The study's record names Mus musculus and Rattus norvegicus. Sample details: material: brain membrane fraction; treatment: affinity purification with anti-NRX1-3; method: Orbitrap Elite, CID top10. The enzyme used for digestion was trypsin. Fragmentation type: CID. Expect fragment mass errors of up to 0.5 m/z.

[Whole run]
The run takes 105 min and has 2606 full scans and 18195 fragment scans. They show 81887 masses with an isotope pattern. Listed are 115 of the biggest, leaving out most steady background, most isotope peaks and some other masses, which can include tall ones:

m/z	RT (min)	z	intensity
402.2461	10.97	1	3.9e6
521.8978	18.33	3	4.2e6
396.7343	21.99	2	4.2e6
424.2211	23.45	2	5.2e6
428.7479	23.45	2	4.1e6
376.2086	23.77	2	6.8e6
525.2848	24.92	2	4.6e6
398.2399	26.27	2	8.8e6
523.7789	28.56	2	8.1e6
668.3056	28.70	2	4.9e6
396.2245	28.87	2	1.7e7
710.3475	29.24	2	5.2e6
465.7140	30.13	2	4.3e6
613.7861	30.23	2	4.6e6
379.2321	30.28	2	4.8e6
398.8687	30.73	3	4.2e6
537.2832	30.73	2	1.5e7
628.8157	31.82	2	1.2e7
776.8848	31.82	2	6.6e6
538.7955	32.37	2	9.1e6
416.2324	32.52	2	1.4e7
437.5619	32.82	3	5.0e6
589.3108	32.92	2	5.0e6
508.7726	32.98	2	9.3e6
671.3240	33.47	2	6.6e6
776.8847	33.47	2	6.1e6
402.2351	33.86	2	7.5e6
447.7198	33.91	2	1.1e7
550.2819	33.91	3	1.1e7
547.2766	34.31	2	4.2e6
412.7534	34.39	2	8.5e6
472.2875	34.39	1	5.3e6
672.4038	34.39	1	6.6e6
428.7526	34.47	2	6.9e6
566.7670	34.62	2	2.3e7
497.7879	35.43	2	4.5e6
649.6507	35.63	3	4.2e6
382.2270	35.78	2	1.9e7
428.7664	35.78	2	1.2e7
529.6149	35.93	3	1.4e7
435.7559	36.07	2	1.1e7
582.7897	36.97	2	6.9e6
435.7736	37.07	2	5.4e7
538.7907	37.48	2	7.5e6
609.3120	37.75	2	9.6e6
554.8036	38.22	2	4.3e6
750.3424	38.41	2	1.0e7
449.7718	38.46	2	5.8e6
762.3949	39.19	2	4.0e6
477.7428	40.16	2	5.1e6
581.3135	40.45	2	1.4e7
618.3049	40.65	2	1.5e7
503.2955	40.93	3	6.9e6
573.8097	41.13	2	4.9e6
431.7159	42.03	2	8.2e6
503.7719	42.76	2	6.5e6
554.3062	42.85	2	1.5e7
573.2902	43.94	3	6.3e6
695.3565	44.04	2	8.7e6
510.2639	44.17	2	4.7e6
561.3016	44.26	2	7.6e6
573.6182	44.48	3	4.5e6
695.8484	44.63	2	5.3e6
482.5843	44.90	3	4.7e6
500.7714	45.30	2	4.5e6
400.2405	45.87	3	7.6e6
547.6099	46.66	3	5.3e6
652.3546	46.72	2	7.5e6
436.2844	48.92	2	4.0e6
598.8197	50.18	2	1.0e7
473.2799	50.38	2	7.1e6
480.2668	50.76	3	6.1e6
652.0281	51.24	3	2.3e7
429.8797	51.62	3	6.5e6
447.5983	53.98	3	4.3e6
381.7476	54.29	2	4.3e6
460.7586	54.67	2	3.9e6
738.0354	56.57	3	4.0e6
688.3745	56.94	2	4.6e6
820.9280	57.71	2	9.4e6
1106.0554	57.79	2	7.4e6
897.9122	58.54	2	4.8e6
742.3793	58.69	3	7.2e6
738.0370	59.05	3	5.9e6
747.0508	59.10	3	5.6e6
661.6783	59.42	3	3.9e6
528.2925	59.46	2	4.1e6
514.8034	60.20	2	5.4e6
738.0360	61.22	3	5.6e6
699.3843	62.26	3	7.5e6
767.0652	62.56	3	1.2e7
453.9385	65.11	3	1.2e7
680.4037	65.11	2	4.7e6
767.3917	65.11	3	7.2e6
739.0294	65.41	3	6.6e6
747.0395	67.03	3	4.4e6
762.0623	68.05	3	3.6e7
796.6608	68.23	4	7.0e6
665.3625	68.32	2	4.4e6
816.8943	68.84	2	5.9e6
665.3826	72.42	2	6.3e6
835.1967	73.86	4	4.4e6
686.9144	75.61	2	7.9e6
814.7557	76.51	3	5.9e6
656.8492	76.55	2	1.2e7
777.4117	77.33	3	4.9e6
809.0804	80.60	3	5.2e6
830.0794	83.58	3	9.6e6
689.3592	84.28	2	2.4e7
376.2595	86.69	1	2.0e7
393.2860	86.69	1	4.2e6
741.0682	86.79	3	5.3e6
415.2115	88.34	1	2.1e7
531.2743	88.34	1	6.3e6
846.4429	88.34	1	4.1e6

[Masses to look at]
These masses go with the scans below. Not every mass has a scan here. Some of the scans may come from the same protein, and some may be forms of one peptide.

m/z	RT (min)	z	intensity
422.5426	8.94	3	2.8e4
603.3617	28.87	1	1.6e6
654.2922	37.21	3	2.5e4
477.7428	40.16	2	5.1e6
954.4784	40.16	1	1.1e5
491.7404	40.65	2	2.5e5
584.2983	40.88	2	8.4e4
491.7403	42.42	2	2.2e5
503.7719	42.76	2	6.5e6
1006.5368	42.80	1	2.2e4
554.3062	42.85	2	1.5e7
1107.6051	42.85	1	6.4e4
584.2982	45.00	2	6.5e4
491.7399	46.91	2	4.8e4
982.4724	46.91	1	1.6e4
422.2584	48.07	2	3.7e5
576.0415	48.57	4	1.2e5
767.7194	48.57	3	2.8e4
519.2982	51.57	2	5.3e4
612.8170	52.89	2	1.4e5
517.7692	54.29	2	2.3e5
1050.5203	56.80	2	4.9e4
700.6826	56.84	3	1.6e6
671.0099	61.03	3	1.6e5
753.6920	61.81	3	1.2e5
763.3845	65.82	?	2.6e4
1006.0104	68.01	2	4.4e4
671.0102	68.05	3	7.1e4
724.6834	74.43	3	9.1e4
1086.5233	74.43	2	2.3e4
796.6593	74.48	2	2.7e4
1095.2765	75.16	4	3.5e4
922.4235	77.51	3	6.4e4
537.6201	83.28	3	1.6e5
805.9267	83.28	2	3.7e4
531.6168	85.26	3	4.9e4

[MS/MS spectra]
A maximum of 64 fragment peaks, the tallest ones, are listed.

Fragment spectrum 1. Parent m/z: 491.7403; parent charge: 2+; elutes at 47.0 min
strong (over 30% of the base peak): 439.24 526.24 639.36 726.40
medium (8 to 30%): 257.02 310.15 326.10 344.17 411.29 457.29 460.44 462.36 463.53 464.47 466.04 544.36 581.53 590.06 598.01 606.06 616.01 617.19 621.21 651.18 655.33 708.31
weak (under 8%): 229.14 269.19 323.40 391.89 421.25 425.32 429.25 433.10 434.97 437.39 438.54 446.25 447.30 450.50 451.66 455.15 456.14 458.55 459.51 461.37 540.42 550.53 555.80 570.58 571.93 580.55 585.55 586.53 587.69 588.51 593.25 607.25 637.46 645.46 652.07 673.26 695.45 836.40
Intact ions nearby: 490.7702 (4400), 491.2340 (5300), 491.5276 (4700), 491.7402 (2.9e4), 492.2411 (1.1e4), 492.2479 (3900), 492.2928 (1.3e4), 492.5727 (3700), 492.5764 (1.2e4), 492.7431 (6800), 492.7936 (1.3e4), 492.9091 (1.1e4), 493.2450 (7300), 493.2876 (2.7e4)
What each peak is: 310.15 y2 +YK | 439.24 y3 +E | 526.24 y4 +S | 639.36 y5 +L | 726.40 y6 +S | 257.02 b2 +[+27.9949]-DI | 344.17 b3 +S | 457.29 b4 +L | 544.36 b5 +S | 673.26 b6 +E | 836.40 b7 +Y | 421.25 y3-H2O | 411.29 y7-H2O 2+ | 326.10 b3-H2O | 655.33 b6-H2O | 229.14 a2 | 429.25 a4
Rank 1: [+27.9949]-DISLSEYK (prob. 85%)

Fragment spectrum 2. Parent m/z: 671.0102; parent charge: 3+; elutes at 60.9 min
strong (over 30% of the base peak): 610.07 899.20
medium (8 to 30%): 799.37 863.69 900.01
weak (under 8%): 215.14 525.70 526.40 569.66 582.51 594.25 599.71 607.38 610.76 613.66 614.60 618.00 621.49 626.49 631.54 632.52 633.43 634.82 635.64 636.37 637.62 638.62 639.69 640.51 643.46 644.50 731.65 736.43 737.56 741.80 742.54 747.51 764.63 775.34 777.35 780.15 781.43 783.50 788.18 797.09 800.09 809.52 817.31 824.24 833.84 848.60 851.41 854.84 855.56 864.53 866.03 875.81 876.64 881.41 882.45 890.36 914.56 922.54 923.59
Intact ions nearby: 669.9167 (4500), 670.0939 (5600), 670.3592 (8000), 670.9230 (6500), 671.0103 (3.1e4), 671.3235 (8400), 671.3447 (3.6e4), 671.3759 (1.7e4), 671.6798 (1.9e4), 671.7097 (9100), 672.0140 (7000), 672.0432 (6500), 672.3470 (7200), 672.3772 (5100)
What each peak is: 607.38 y5 | 736.43 y6 +E | 851.41 y7 +D | 922.54 y8 +A | 525.70 y9 2+ +K | 582.51 y10 2+ +L | 741.80 y13 2+ +YGV | 799.37 y14 2+ +D | 863.69 y15 2+ +Q | 899.20 y16 2+ +A | 599.71 y16 3+ | 215.14 b2 +TI | 638.62 b12 2+ | 737.56 y6 isotope | 923.59 y8 isotope
Rank 1: TIAQDYGVLKADEGIS[+27.9949]FR (prob. 85%)

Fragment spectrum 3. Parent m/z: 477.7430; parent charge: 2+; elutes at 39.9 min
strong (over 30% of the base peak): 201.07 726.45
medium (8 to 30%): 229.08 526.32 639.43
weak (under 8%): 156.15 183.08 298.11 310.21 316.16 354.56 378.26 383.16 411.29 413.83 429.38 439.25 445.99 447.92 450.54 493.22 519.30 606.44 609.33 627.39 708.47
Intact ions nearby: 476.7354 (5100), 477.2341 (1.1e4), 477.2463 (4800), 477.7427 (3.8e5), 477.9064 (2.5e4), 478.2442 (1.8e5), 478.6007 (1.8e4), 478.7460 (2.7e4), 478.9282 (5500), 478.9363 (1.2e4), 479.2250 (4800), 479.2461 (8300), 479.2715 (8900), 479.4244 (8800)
Relative to scan 1, this peptide measures about 27.99 Da lighter. The peaks in common include scan 1's y2, y3, y4, y5 and y6. Moved by the same mass: that scan's b2 to 229.08, b3 to 316.16.
What each peak is: 310.21 y2 +YK | 439.25 y3 +E | 526.32 y4 +S | 639.43 y5 +L | 726.45 y6 +S | 229.08 b2 +DI | 316.16 b3 +S | 708.47 y6-H2O | 298.11 b3-H2O | 411.29 b4-H2O | 627.39 b6-H2O | 201.07 a2
Rank 1: DISLSEYK (prob. 99%)

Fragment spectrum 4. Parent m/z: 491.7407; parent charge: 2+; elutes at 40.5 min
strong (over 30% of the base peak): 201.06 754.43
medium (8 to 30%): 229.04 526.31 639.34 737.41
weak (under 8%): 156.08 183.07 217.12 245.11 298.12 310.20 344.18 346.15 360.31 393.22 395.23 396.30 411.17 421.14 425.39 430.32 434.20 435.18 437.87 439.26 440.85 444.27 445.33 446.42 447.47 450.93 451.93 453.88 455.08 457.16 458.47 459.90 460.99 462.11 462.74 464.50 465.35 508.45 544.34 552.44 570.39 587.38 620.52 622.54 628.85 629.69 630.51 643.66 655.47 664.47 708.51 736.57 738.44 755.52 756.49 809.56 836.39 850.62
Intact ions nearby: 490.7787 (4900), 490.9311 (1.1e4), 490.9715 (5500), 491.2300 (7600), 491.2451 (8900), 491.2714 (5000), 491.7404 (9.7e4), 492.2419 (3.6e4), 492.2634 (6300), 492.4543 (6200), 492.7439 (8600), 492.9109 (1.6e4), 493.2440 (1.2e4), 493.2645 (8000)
The same precursor as scan 1, but 6 min earlier. A modification may sit on another residue here, which would move the fragments between the two sites. Recurring here: scan 1's b3, y2, y4 and y5.
What each peak is: 310.20 y2 +YK | 526.31 y4 +SE | 639.34 y5 +L | 754.43 y6 +S[+27.9949] | 434.20 y7 2+ +I | 229.04 b2 +DI | 344.18 b3 +S[+27.9949] | 421.14 y3-H2O | 737.41 y6-NH3 | 201.06 a2 | 738.44 y6-NH3 isotope | 755.52 y6 isotope
Rank 1: DIS[+27.9949]LSEYK (prob. 90%)

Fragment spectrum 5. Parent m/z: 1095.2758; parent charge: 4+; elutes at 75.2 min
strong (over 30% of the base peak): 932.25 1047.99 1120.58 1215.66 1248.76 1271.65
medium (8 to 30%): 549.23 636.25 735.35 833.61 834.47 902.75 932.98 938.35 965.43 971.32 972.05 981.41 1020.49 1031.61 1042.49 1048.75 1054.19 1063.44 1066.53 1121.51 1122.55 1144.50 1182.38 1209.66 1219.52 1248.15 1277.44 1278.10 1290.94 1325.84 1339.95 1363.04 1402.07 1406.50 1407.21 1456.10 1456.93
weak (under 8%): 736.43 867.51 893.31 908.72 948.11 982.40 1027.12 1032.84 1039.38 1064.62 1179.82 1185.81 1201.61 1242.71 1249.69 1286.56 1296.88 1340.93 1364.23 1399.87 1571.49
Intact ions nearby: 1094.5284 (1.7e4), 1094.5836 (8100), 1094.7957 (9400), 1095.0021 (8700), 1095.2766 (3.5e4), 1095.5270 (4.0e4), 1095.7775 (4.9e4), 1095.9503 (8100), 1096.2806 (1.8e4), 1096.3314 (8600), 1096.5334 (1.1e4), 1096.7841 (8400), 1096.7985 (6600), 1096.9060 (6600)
What each peak is: 549.23 y5 | 636.25 y6 +S | 735.35 y7 +V | 1063.44 y10 +DNV | 1120.58 y11 +G | 1219.52 y12 +V | 1406.50 b25 2+ | 1456.10 b26 2+ +V | 1248.15 b34 3+ | 1201.61 y12-H2O | 1182.38 y34 3+ or b32 3+ | 736.43 y7 isotope | 1064.62 y10 isotope
Rank 1: LWDFRDPSIHSVNVFQGHTDTVTSAVFTVGDNVVSGSDDR with an M+1 precursor (prob. 40%); LWDFRDPSIHSVN[+0.9840]VFQGHTDTVTSAVFTVGDNVVSGSDDR (prob. 35%); LWDFRDPSIHSVNVFQ[+0.9840]GHTDTVTSAVFTVGDNVVSGSDDR (prob. 5%)

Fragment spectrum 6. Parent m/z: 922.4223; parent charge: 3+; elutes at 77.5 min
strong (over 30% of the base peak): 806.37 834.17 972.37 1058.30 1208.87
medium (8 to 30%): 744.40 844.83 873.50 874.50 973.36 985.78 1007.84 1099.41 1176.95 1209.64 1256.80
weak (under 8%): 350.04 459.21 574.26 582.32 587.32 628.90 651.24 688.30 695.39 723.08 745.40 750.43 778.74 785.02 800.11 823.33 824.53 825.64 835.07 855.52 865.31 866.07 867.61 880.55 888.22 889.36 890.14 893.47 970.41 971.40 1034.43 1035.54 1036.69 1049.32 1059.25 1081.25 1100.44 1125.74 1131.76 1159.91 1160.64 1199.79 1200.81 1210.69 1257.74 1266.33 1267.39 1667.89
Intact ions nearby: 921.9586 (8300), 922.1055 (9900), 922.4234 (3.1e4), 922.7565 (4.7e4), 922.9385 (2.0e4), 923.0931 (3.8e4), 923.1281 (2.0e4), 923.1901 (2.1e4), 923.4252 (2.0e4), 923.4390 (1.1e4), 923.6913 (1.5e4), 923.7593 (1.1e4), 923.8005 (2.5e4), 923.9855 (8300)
What each peak is: 459.21 y3 +FHR | 574.26 y4 +D | 744.40 y6 +GL | 873.50 y7 +E | 1256.80 y11 | 628.90 y11 2+ | 834.17 y15 2+ | 1007.84 y18 2+ +AFE | 1058.30 y19 2+ +T | 1131.76 y20 2+ +M[+15.9949] | 1208.87 y22 2+ +PG | 806.37 y22 3+ | 1266.33 y23 2+ +D | 844.83 y23 3+ | 350.04 b3 +MCD | 651.24 b6 +PGM[+15.9949] | 823.33 b8 +TA | 970.41 b9 +F | 1099.41 b10 +E | 855.52 y7-H2O | 972.37 y8 or y17 2+ | 745.40 y6 isotope | 874.50 y7 isotope | 1100.44 b10 isotope | 1257.74 y11 isotope
Rank 1: MCDPGM[+15.9949]TAFEPEALGNLVEGLDFHR (prob. 75%); MCDP[+15.9949]GMTAFEPEALGNLVEGLDFHR (prob. 20%)
Positional isomers that this scan does not fully resolve.

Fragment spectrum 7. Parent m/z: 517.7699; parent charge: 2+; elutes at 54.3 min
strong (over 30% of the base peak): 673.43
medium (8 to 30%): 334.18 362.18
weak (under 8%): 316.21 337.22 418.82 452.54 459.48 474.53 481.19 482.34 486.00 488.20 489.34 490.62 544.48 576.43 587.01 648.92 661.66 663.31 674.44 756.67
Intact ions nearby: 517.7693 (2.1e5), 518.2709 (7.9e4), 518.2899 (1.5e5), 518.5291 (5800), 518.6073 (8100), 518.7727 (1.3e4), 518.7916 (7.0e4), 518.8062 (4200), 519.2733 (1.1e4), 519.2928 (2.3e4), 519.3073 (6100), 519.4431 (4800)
What each peak is: 576.43 y5 | 673.43 y6 +P | 337.22 y6 2+ | 362.18 b3 +[+27.9949]-IGY | 334.18 a3 | 674.44 y6 isotope
Rank 1: [+27.9949]-IGYPAPNFK (prob. 40%)

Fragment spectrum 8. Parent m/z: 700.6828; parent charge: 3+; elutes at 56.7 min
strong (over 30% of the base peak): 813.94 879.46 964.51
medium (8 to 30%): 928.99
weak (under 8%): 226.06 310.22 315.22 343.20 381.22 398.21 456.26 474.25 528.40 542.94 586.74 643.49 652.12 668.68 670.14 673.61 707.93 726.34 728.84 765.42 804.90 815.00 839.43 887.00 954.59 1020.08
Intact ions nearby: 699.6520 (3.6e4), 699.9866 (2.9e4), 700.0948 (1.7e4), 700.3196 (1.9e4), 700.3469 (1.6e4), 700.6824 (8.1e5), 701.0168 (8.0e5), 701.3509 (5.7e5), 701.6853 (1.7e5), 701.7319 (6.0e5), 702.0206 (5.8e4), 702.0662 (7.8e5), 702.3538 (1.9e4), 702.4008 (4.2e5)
What each peak is: 726.34 y6 | 707.93 y12 2+ | 813.94 y14 2+ +PD | 879.46 y15 2+ +M | 586.74 y15 3+ | 928.99 y16 2+ +V | 964.51 y17 2+ +A | 643.49 y17 3+ | 343.20 b4 | 474.25 b5 +M | 456.26 b5-H2O
Rank 1: ATAVMPDGQFKDISLSEYK (prob. 99%)

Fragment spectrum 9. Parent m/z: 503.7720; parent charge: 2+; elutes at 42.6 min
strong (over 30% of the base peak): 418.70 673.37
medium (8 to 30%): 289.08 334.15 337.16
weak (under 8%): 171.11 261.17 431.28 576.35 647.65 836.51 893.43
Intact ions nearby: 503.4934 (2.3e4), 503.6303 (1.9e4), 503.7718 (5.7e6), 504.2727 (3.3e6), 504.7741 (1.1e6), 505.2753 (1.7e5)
What each peak is: 576.35 y5 | 289.08 y5 2+ | 673.37 y6 +P | 337.16 y6 2+ | 836.51 y7 +Y | 418.70 y7 2+ | 893.43 y8 +G | 171.11 b2 +IG | 334.15 b3 +Y | 431.28 b4 +P
Rank 1: IGYPAPNFK (prob. 99%)

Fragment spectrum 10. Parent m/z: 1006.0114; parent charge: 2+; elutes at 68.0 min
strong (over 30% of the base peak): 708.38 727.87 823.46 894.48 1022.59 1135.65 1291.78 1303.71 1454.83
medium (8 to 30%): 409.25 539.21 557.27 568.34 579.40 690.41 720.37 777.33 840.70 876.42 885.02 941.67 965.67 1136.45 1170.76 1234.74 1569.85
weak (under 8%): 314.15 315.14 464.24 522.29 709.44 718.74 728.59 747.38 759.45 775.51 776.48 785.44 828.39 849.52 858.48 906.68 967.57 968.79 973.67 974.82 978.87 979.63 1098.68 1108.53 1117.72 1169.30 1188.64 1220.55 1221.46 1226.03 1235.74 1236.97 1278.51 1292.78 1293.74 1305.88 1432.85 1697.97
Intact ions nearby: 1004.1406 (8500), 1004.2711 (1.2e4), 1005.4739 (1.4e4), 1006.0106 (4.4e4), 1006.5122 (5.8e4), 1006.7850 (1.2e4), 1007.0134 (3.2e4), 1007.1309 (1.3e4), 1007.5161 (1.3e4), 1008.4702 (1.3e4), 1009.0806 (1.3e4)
What each peak is: 409.25 y3 +SFR | 522.29 y4 +I | 579.40 y5 +G | 708.38 y6 +E | 823.46 y7 +D | 894.48 y8 +A | 1022.59 y9 +K | 1135.65 y10 +L | 568.34 y10 2+ | 1234.74 y11 +V | 1291.78 y12 +G | 1454.83 y13 +Y | 727.87 y13 2+ | 1569.85 y14 +D | 785.44 y14 2+ | 1697.97 y15 +Q | 849.52 y15 2+ | 885.02 y16 2+ +A | 941.67 y17 2+ +I | 314.15 b3 +[+27.9949]-TIA | 557.27 b5 +QD | 720.37 b6 +Y | 777.33 b7 +G | 876.42 b8 +V | 1188.64 b11 +LKA | 1303.71 b12 +D | 1432.85 b13 +E | 690.41 y6-H2O | 840.70 y15-H2O 2+ | 539.21 b5-H2O | 759.45 b7-H2O | 858.48 b8-H2O | 1170.76 b11-H2O | 709.44 y6 isotope | 1235.74 y11 isotope | 1292.78 y12 isotope
Rank 1: [+27.9949]-TIAQDYGVLKADEGISFR (prob. 80%); T[+27.9949]IAQDYGVLKADEGISFR (prob. 10%)
Positional isomers that this scan does not fully resolve.

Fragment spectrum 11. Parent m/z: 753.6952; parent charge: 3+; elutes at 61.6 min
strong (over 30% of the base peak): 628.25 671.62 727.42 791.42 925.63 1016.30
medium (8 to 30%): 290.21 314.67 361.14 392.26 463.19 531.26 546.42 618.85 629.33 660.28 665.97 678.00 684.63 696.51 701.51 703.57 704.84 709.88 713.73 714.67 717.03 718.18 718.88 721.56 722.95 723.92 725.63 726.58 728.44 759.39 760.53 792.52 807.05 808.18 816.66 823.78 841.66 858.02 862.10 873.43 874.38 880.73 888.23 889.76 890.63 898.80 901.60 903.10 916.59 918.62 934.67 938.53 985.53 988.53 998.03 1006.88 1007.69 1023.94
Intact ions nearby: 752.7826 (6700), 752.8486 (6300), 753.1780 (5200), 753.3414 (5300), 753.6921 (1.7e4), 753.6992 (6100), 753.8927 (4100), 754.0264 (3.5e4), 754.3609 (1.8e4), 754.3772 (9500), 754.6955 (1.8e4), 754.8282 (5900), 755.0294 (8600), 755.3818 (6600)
What each peak is: 290.21 y2 +DR | 361.14 y3 +A | 531.26 y5 +GI | 628.25 y6 +P | 791.42 y7 +Y | 938.53 y8 +M[+15.9949] | 934.67 y18 2+ | 1016.30 y19 2+ +Y | 392.26 b3 +DLY | 463.19 b4 +A | 816.66 b15 2+ | 985.53 b19 2+ | 925.63 y18-H2O 2+ | 660.28 b6-H2O | 759.39 b7-H2O | 873.43 b8-NH3 | 629.33 y6 isotope | 792.52 y7 isotope
Rank 1: DLYANTVLS[+27.9949]GGTTM[+15.9949]YPGIADR (prob. 50%); DLYANTVLSGGTT[+27.9949]M[+15.9949]YPGIADR (prob. 20%); DLYANTVLSGGT[+27.9949]TM[+15.9949]YPGIADR (prob. 20%)
Positional isomers that this scan does not fully resolve.

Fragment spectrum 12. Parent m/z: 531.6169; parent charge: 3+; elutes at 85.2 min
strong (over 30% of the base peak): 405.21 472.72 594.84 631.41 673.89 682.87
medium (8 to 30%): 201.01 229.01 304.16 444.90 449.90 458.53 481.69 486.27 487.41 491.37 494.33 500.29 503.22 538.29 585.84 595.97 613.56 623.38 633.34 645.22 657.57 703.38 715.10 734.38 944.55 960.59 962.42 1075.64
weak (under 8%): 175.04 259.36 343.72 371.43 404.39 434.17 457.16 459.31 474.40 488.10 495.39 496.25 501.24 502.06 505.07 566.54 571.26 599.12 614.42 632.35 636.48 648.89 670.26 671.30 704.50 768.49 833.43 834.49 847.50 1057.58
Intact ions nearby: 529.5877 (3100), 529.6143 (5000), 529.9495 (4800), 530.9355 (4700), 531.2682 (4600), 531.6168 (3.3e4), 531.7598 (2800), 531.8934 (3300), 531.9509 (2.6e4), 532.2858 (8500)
What each peak is: 175.04 y1 +R | 304.16 y2 +E | 405.21 y3 +T | 631.41 y5 +IL | 682.87 y11 2+ | 229.01 b2 +DL | 703.38 b6 | 962.42 b8 +MK | 481.69 b8 2+ | 1075.64 b9 +I | 538.29 b9 2+ | 594.84 b10 2+ +L | 645.22 b11 2+ +T | 500.29 y4-H2O | 623.38 y10-H2O 2+ | 673.89 y11-H2O 2+ | 472.72 b8-H2O 2+ | 1057.58 b9-H2O | 585.84 b10-H2O 2+ | 636.48 b11-H2O 2+
Rank 1: DLTD[-18.0106]YLMKILTER (prob. 65%); DLT[-18.0106]DYLMKILTER (prob. 10%)
Positional isomers that this scan does not fully resolve.

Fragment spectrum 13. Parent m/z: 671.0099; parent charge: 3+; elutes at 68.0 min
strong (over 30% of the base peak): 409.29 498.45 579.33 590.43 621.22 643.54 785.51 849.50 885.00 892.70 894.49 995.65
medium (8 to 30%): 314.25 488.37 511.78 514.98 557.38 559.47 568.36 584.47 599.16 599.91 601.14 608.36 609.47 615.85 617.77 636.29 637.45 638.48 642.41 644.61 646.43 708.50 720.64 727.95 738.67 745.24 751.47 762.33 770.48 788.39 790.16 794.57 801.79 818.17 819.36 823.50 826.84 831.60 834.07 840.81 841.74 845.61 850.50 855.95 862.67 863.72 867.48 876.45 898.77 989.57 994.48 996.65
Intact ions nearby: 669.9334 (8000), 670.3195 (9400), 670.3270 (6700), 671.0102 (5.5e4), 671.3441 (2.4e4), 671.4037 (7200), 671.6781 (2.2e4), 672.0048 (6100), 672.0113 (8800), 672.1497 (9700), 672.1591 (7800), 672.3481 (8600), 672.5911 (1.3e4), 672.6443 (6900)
What each peak is: 409.29 y3 +SFR | 579.33 y5 +GI | 708.50 y6 +E | 823.50 y7 +D | 894.49 y8 +A | 511.78 y9 2+ +K | 568.36 y10 2+ +L | 646.43 y12 2+ +GV | 727.95 y13 2+ +Y | 785.51 y14 2+ +D | 849.50 y15 2+ +Q | 885.00 y16 2+ +A | 590.43 y16 3+ | 314.25 b3 +[+27.9949]-TIA | 557.38 b5 +QD | 989.57 b9 | 845.61 b16 2+ | 643.54 b12-H2O 2+ | 559.47 b10 2+ or y10-H2O 2+
Rank 1: [+27.9949]-TIAQDYGVLKADEGISFR (prob. 80%); T[+27.9949]IAQDYGVLKADEGISFR (prob. 10%)
Positional isomers that this scan does not fully resolve.

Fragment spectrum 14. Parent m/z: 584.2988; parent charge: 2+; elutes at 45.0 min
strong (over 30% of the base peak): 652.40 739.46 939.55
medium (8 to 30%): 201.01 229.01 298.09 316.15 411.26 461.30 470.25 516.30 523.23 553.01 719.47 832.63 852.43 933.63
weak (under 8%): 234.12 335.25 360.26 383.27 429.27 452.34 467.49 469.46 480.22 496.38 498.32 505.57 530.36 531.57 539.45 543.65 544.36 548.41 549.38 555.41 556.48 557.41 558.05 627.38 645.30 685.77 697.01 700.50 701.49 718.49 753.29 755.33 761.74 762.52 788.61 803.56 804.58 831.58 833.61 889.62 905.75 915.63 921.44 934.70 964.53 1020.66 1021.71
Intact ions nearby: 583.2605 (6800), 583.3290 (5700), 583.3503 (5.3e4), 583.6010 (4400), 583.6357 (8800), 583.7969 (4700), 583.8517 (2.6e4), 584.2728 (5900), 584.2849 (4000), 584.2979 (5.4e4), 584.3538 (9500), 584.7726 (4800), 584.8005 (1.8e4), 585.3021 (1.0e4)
Compared with scan 3, this peptide measures about 213.11 Da heavier. Recurring here: that scan's b2 and b3. Shifted by that mass: that scan's y2 to 523.23 (y4 here), y3 to 652.40 (y5 here), y4 to 739.46 (y6 here), y5 to 852.43 (y7 here), y6 to 939.55 (y8 here).
What each peak is: 360.26 y3 +K[+27.9949]GK | 523.23 y4 +Y | 652.40 y5 +E | 739.46 y6 +S | 852.43 y7 +L | 939.55 y8 +S | 470.25 y8 2+ | 229.01 b2 +DI | 316.15 b3 +S | 429.27 b4 +L | 516.30 b5 +S | 645.30 b6 +E | 964.53 b8 +YK[+27.9949] | 921.44 y8-H2O | 461.30 y8-H2O 2+ | 298.09 b3-H2O | 411.26 b4-H2O | 498.32 b5-H2O | 627.38 b6-H2O | 201.01 a2
Rank 1: DISLSEYK[+27.9949]GK (prob. 90%)

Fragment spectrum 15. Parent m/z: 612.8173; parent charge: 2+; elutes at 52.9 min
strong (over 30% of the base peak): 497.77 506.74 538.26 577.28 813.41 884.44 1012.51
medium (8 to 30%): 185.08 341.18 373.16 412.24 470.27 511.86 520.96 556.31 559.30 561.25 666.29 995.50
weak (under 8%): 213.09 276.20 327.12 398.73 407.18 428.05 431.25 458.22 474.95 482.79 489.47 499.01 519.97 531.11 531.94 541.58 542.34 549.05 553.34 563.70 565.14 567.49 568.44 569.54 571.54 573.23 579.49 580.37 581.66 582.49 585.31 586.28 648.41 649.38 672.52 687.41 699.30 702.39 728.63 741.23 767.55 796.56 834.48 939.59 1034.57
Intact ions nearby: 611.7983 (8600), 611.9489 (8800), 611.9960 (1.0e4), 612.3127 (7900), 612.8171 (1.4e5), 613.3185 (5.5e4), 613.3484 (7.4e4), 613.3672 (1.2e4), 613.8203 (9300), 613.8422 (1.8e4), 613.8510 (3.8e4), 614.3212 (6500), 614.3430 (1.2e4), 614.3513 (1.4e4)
What each peak is: 538.26 y4 | 666.29 y5 +Q | 813.41 y6 +F | 407.18 y6 2+ | 884.44 y7 +A | 1012.51 y8 +Q | 506.74 y8 2+ | 556.31 y9 2+ +V | 213.09 b2 +LV | 341.18 b3 +Q | 412.24 b4 +A | 559.30 b5 +F | 687.41 b6 +Q | 834.48 b7 +F | 373.16 y3-H2O | 995.50 y8-NH3 | 497.77 y8-H2O 2+ | 185.08 a2
Rank 1: LVQAFQFT[+27.9949]DK (prob. 85%)

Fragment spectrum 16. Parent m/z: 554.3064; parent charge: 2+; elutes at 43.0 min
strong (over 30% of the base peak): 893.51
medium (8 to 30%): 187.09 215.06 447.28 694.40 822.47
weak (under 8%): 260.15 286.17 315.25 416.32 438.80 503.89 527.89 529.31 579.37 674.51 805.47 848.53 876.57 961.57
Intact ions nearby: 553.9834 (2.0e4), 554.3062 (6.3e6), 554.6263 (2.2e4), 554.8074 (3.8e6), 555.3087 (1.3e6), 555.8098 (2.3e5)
What each peak is: 260.15 y2 +LK | 416.32 y4 +GV | 579.37 y5 +Y | 694.40 y6 +D | 822.47 y7 +Q | 893.51 y8 +A | 447.28 y8 2+ | 503.89 y9 2+ +I | 215.06 b2 +TI | 286.17 b3 +A | 529.31 b5 +QD | 848.53 b8 +YGV | 961.57 b9 +L | 805.47 y7-NH3 | 876.57 y8-NH3 | 187.09 a2
Rank 1: TIAQDYGVLK (prob. 99%)

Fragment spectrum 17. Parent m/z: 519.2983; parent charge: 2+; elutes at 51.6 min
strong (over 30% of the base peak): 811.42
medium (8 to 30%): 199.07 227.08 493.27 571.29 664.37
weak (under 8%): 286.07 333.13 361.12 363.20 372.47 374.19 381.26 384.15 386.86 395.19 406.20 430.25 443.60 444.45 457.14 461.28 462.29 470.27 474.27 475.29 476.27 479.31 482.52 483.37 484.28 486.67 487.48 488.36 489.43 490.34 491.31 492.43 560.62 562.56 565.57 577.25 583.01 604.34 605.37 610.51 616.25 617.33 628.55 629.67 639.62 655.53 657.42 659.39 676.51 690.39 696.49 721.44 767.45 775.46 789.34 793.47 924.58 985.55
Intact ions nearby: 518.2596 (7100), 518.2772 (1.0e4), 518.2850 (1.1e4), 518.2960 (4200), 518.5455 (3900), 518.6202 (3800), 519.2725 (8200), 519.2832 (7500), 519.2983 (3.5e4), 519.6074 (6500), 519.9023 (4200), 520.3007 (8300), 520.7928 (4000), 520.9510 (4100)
What each peak is: nothing assigned
Rank 1: no peptide assigned

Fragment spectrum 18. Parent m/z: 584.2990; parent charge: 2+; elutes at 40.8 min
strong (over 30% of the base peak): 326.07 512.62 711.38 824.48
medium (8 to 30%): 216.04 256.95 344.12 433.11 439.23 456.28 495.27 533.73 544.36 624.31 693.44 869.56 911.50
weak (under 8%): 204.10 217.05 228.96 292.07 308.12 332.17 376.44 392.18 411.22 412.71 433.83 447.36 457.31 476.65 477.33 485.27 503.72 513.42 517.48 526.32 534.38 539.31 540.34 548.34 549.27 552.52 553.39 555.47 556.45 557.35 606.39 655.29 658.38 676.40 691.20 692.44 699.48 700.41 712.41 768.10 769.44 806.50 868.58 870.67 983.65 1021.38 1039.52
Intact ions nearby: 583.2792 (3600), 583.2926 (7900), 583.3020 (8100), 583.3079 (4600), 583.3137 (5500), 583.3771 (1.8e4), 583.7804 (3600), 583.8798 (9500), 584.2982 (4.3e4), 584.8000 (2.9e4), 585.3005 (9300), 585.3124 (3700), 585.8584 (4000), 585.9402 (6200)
Against scan 4, the neutral mass is about 185.12 Da heavier. Recurring here: scan 4's b3. Moved by the same mass: scan 4's y2 to 495.27 (y4 here), y4 to 711.38 (y6 here), y5 to 824.48 (y7 here).
What each peak is: 204.10 y2 +GK | 332.17 y3 +K | 495.27 y4 +Y | 624.31 y5 +E | 711.38 y6 +S | 824.48 y7 +L | 412.71 y7 2+ | 911.50 y8 +S | 456.28 y8 2+ | 512.62 y9 2+ +I | 256.95 b2 +[+27.9949]-DI | 344.12 b3 +S | 544.36 b5 +LS | 477.33 y4-H2O | 606.39 y5-H2O | 693.44 y6-H2O | 806.50 y7-H2O | 326.07 b3-H2O | 439.23 b4-H2O | 526.32 b5-H2O | 655.29 b6-H2O | 712.41 y6 isotope
Rank 1: [+27.9949]-DISLSEYKGK (prob. 90%)

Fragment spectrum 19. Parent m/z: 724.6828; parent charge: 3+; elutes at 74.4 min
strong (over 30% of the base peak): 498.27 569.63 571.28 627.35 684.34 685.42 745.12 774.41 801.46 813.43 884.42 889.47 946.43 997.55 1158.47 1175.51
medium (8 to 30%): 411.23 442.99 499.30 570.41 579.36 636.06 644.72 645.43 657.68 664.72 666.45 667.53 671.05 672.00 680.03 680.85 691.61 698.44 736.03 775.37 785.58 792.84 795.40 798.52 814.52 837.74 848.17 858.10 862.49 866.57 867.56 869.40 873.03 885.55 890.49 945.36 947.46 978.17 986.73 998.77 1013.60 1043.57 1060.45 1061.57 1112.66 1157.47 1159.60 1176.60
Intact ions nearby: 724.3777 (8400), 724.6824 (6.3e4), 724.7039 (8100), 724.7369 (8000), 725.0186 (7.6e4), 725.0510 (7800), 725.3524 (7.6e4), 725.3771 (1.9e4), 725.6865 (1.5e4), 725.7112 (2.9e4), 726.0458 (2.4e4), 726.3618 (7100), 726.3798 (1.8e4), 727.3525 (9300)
What each peak is: 411.23 y3 +YTK | 498.27 y4 +S | 627.35 y5 +E | 774.41 y6 +F | 889.47 y7 +D | 946.43 y8 +G | 1060.45 y9 +N | 1175.51 y10 +S[+27.9949] | 644.72 y11 2+ +I | 745.12 y13 2+ +EA | 801.46 y14 2+ +I | 858.10 y15 2+ +L | 986.73 y17 2+ +EQ | 571.28 b5 | 684.34 b6 +I | 813.43 b7 +E | 884.42 b8 +A | 997.55 b9 +I | 1112.66 b10 +S[+27.9949] | 1013.60 b18 2+ | 666.45 b6-H2O | 795.40 b7-H2O | 685.42 b6 isotope | 775.37 y6 isotope | 814.52 b7 isotope | 885.55 b8 isotope | 890.49 y7 isotope | 947.46 y8 isotope | 1176.60 y10 isotope
Rank 1: VTEQLIEAIS[+27.9949]NGDFESYTK (prob. 90%)

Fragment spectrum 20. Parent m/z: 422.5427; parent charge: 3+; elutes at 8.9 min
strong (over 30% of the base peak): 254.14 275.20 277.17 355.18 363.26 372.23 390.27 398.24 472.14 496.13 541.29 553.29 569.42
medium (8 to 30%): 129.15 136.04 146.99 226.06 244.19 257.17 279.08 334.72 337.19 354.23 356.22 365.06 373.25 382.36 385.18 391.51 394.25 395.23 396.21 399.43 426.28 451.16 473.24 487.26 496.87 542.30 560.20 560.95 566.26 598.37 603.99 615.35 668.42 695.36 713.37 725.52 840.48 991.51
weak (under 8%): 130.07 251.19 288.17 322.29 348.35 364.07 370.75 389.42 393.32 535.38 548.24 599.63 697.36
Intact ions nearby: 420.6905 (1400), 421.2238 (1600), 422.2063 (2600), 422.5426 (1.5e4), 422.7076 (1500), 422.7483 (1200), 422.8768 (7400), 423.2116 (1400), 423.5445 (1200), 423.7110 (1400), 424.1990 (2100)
What each peak is: 146.99 y1 +K | 275.20 y2 +K | 390.27 y3 +D | 553.29 y4 +Y | 277.17 y4 2+ | 668.42 y5 +D | 334.72 y5 2+ | 363.26 y6 2+ +G | 840.48 y7 +N[+0.9840] | 370.75 y10 3+ +PTA | 254.14 b2 +RP | 355.18 b3 +T | 426.28 b4 +A | 541.29 b5 +N[+0.9840] | 598.37 b6 +G | 713.37 b7 +D | 991.51 b9 +YD | 496.13 b9 2+ | 560.20 b10 2+ +K | 257.17 y2-H2O | 372.23 y3-H2O | 535.38 y4-H2O | 354.23 y6-H2O 2+ | 337.19 b3-H2O | 695.36 b7-H2O | 348.35 b7-H2O 2+ | 487.26 b9-H2O 2+ | 398.24 a4 | 129.15 a1 or y1-H2O | 136.04 imm. Y | 542.30 b5 isotope
Rank 1: RPTAN[+0.9840]GDYDKK (prob. 99%)

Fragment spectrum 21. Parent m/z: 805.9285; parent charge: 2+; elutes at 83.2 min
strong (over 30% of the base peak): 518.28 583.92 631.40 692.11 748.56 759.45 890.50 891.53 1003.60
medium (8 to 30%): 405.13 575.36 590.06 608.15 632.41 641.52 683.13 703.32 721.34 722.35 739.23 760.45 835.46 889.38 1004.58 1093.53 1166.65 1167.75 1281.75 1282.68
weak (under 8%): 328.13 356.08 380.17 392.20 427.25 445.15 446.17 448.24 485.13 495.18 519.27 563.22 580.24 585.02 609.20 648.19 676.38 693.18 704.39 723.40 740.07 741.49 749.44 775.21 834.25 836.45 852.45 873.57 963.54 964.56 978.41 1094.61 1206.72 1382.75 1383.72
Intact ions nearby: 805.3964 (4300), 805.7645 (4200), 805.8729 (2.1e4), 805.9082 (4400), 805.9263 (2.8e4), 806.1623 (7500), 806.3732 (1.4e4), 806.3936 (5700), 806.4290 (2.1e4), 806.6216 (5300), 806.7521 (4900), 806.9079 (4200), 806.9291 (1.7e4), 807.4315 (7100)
What each peak is: 405.13 y3 +TER | 518.28 y4 +L | 631.40 y5 +I | 759.45 y6 +K | 380.17 y6 2+ | 890.50 y7 +M | 1003.60 y8 +L | 1166.65 y9 +Y | 583.92 y9 2+ | 1281.75 y10 +D | 641.52 y10 2+ | 1382.75 y11 +T | 692.11 y11 2+ | 748.56 y12 2+ +L | 445.15 b4 | 608.15 b5 +Y | 721.34 b6 +L | 852.45 b7 +M | 1093.53 b9 +KI | 1206.72 b10 +L | 741.49 y6-H2O | 873.57 y7-NH3 | 427.25 b4-H2O | 703.32 b6-H2O | 963.54 b8-NH3 | 580.24 a5 | 519.27 y4 isotope | 609.20 b5 isotope | 632.41 y5 isotope | 704.39 b6-H2O isotope | 760.45 y6 isotope | 891.53 y7 isotope | 1004.58 y8 isotope | 1094.61 b9 isotope | 1167.75 y9 isotope | 1282.68 y10 isotope | 1383.72 y11 isotope
Rank 1: DLTDYLMKILTER (prob. 99%)

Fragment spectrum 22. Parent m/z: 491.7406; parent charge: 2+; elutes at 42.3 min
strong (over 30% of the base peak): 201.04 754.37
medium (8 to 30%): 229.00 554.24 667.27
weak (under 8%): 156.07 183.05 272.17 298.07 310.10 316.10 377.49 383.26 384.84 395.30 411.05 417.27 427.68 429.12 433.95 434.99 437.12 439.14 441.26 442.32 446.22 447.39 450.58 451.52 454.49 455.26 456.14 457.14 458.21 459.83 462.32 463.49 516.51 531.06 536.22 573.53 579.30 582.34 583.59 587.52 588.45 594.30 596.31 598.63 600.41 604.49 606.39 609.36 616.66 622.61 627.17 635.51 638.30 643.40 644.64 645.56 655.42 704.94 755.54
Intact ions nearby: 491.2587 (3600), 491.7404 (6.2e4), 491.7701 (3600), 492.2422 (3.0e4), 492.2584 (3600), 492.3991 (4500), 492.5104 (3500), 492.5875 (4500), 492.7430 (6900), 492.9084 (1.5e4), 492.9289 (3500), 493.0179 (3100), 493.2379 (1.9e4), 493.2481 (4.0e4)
The same precursor as scan 4, but 2 min later. A modification may sit on another residue here, which would move the fragments between the two sites. Recurring here: scan 4's b2, y2 and y6.
What each peak is: 310.10 y2 +YK | 439.14 y3 +E | 554.24 y4 +S[+27.9949] | 667.27 y5 +L | 754.37 y6 +S | 229.00 b2 +DI | 316.10 b3 +S | 429.12 b4 +L | 298.07 b3-H2O | 201.04 a2 | 755.54 y6 isotope
Rank 1: DISLS[+27.9949]EYK (prob. 90%)

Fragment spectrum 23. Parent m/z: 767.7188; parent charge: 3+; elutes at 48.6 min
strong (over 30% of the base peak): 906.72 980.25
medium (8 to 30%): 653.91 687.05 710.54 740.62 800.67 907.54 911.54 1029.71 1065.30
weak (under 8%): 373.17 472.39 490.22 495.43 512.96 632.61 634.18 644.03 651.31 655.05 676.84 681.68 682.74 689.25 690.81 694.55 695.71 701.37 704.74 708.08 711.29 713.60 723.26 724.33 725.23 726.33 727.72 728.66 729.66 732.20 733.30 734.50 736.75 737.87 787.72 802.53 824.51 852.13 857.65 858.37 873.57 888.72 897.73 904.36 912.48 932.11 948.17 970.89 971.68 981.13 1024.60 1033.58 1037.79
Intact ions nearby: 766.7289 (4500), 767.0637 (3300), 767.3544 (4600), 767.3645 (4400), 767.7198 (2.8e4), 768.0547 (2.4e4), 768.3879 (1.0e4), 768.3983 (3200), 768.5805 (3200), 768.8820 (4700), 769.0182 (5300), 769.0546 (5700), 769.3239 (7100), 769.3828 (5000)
Compared with scan 8, this peptide measures about 201.11 Da heavier. Moved by the same mass, divided by the ion's charge: scan 8's y15 2+ to 980.25 (y17 2+ here), y15 3+ to 653.91 (y17 3+ here), y16 2+ to 1029.71 (y18 2+ here), y17 2+ to 1065.30 (y19 2+ here), y17 3+ to 710.54 (y19 3+ here).
What each peak is: 495.43 y4 | 824.51 y7 +LSE | 911.54 y8 +S | 1024.60 y9 +I | 800.67 y14 2+ | 906.72 y16 2+ +PD | 980.25 y17 2+ +M[+15.9949] | 653.91 y17 3+ | 1029.71 y18 2+ +V | 1065.30 y19 2+ +A | 710.54 y19 3+ | 490.22 b5 | 687.05 b13-H2O 2+ or y18 3+ | 912.48 y8 isotope
Rank 1: ATAVM[+15.9949]PDGQFKDISLSEYKGK (prob. 99%)

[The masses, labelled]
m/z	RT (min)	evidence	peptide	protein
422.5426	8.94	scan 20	RPTAN[+0.9840]GDYDKK	Cldn5
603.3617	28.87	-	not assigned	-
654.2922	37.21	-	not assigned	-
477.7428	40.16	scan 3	DISLSEYK	Prdx1
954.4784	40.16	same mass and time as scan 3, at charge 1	DISLSEYK	Prdx1
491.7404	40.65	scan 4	DIS[+27.9949]LSEYK	Prdx1
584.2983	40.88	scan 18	[+27.9949]-DISLSEYKGK	Prdx1
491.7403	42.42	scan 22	DISLS[+27.9949]EYK	Prdx1
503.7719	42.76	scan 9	IGYPAPNFK	Prdx1
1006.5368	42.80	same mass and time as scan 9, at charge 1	IGYPAPNFK	Prdx1
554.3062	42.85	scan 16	TIAQDYGVLK	Prdx1
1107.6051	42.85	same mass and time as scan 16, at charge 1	TIAQDYGVLK	Prdx1
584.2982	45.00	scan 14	DISLSEYK[+27.9949]GK	Prdx1
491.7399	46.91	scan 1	[+27.9949]-DISLSEYK	Prdx1
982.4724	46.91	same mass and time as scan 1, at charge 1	[+27.9949]-DISLSEYK	Prdx1
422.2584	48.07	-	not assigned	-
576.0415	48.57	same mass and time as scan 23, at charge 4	ATAVM[+15.9949]PDGQFKDISLSEYKGK	Prdx1
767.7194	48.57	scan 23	ATAVM[+15.9949]PDGQFKDISLSEYKGK	Prdx1
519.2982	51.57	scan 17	not assigned	-
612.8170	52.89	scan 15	LVQAFQFT[+27.9949]DK	Prdx1
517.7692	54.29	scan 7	[+27.9949]-IGYPAPNFK (only a guess)	Prdx1, if the peptide is right
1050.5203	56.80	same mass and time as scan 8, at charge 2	ATAVMPDGQFKDISLSEYK	Prdx1
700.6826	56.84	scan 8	ATAVMPDGQFKDISLSEYK	Prdx1
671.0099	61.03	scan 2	TIAQDYGVLKADEGIS[+27.9949]FR	Prdx1
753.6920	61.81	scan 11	DLYANTVLS[+27.9949]GGTTM[+15.9949]YPGIADR (site uncertain)	Actg1 (or a close relative)
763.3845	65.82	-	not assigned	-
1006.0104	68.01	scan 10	[+27.9949]-TIAQDYGVLKADEGISFR (site uncertain)	Prdx1
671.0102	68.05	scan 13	[+27.9949]-TIAQDYGVLKADEGISFR (site uncertain)	Prdx1
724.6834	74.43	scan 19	VTEQLIEAIS[+27.9949]NGDFESYTK	Camk2a
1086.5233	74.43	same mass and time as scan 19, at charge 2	VTEQLIEAIS[+27.9949]NGDFESYTK	Camk2a
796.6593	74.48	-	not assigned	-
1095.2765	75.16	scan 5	LWDFRDPSIHSVNVFQGHTDTVTSAVFTVGDNVVSGSDDR with an M+1 precursor (modification uncertain)	Wdr37
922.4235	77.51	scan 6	MCDPGM[+15.9949]TAFEPEALGNLVEGLDFHR (site uncertain)	Camk2a
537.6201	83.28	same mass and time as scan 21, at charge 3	DLTDYLMKILTER	Actg1 (or a close relative)
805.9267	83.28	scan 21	DLTDYLMKILTER	Actg1 (or a close relative)
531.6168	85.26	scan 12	DLTD[-18.0106]YLMKILTER (uncertain)	Actg1 (or a close relative), if the peptide is right

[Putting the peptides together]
- Scans 1, 2, 3, 4, 8, 9, 10, 13, 14, 15, 16, 18, 22 and 23: 8 peptides of Peroxiredoxin-1 (Prdx1, P35700). These scans cover residues 8-37, 111-128 and 159-168 of its 199 residues. Scan 7 may belong here too.
- Scans 6 and 19: 2 peptides of Calcium/calmodulin-dependent protein kinase type II subunit alpha (Camk2a, P11798). These scans cover residues 353-396 of its 478 residues.
- Scans 11 and 21: 2 peptides of Actin, cytoplasmic 2 (Actg1, P63260). These scans cover residues 184-196 and 292-312 of its 375 residues. Each could also come from a close relative. Scan 12 may belong here too.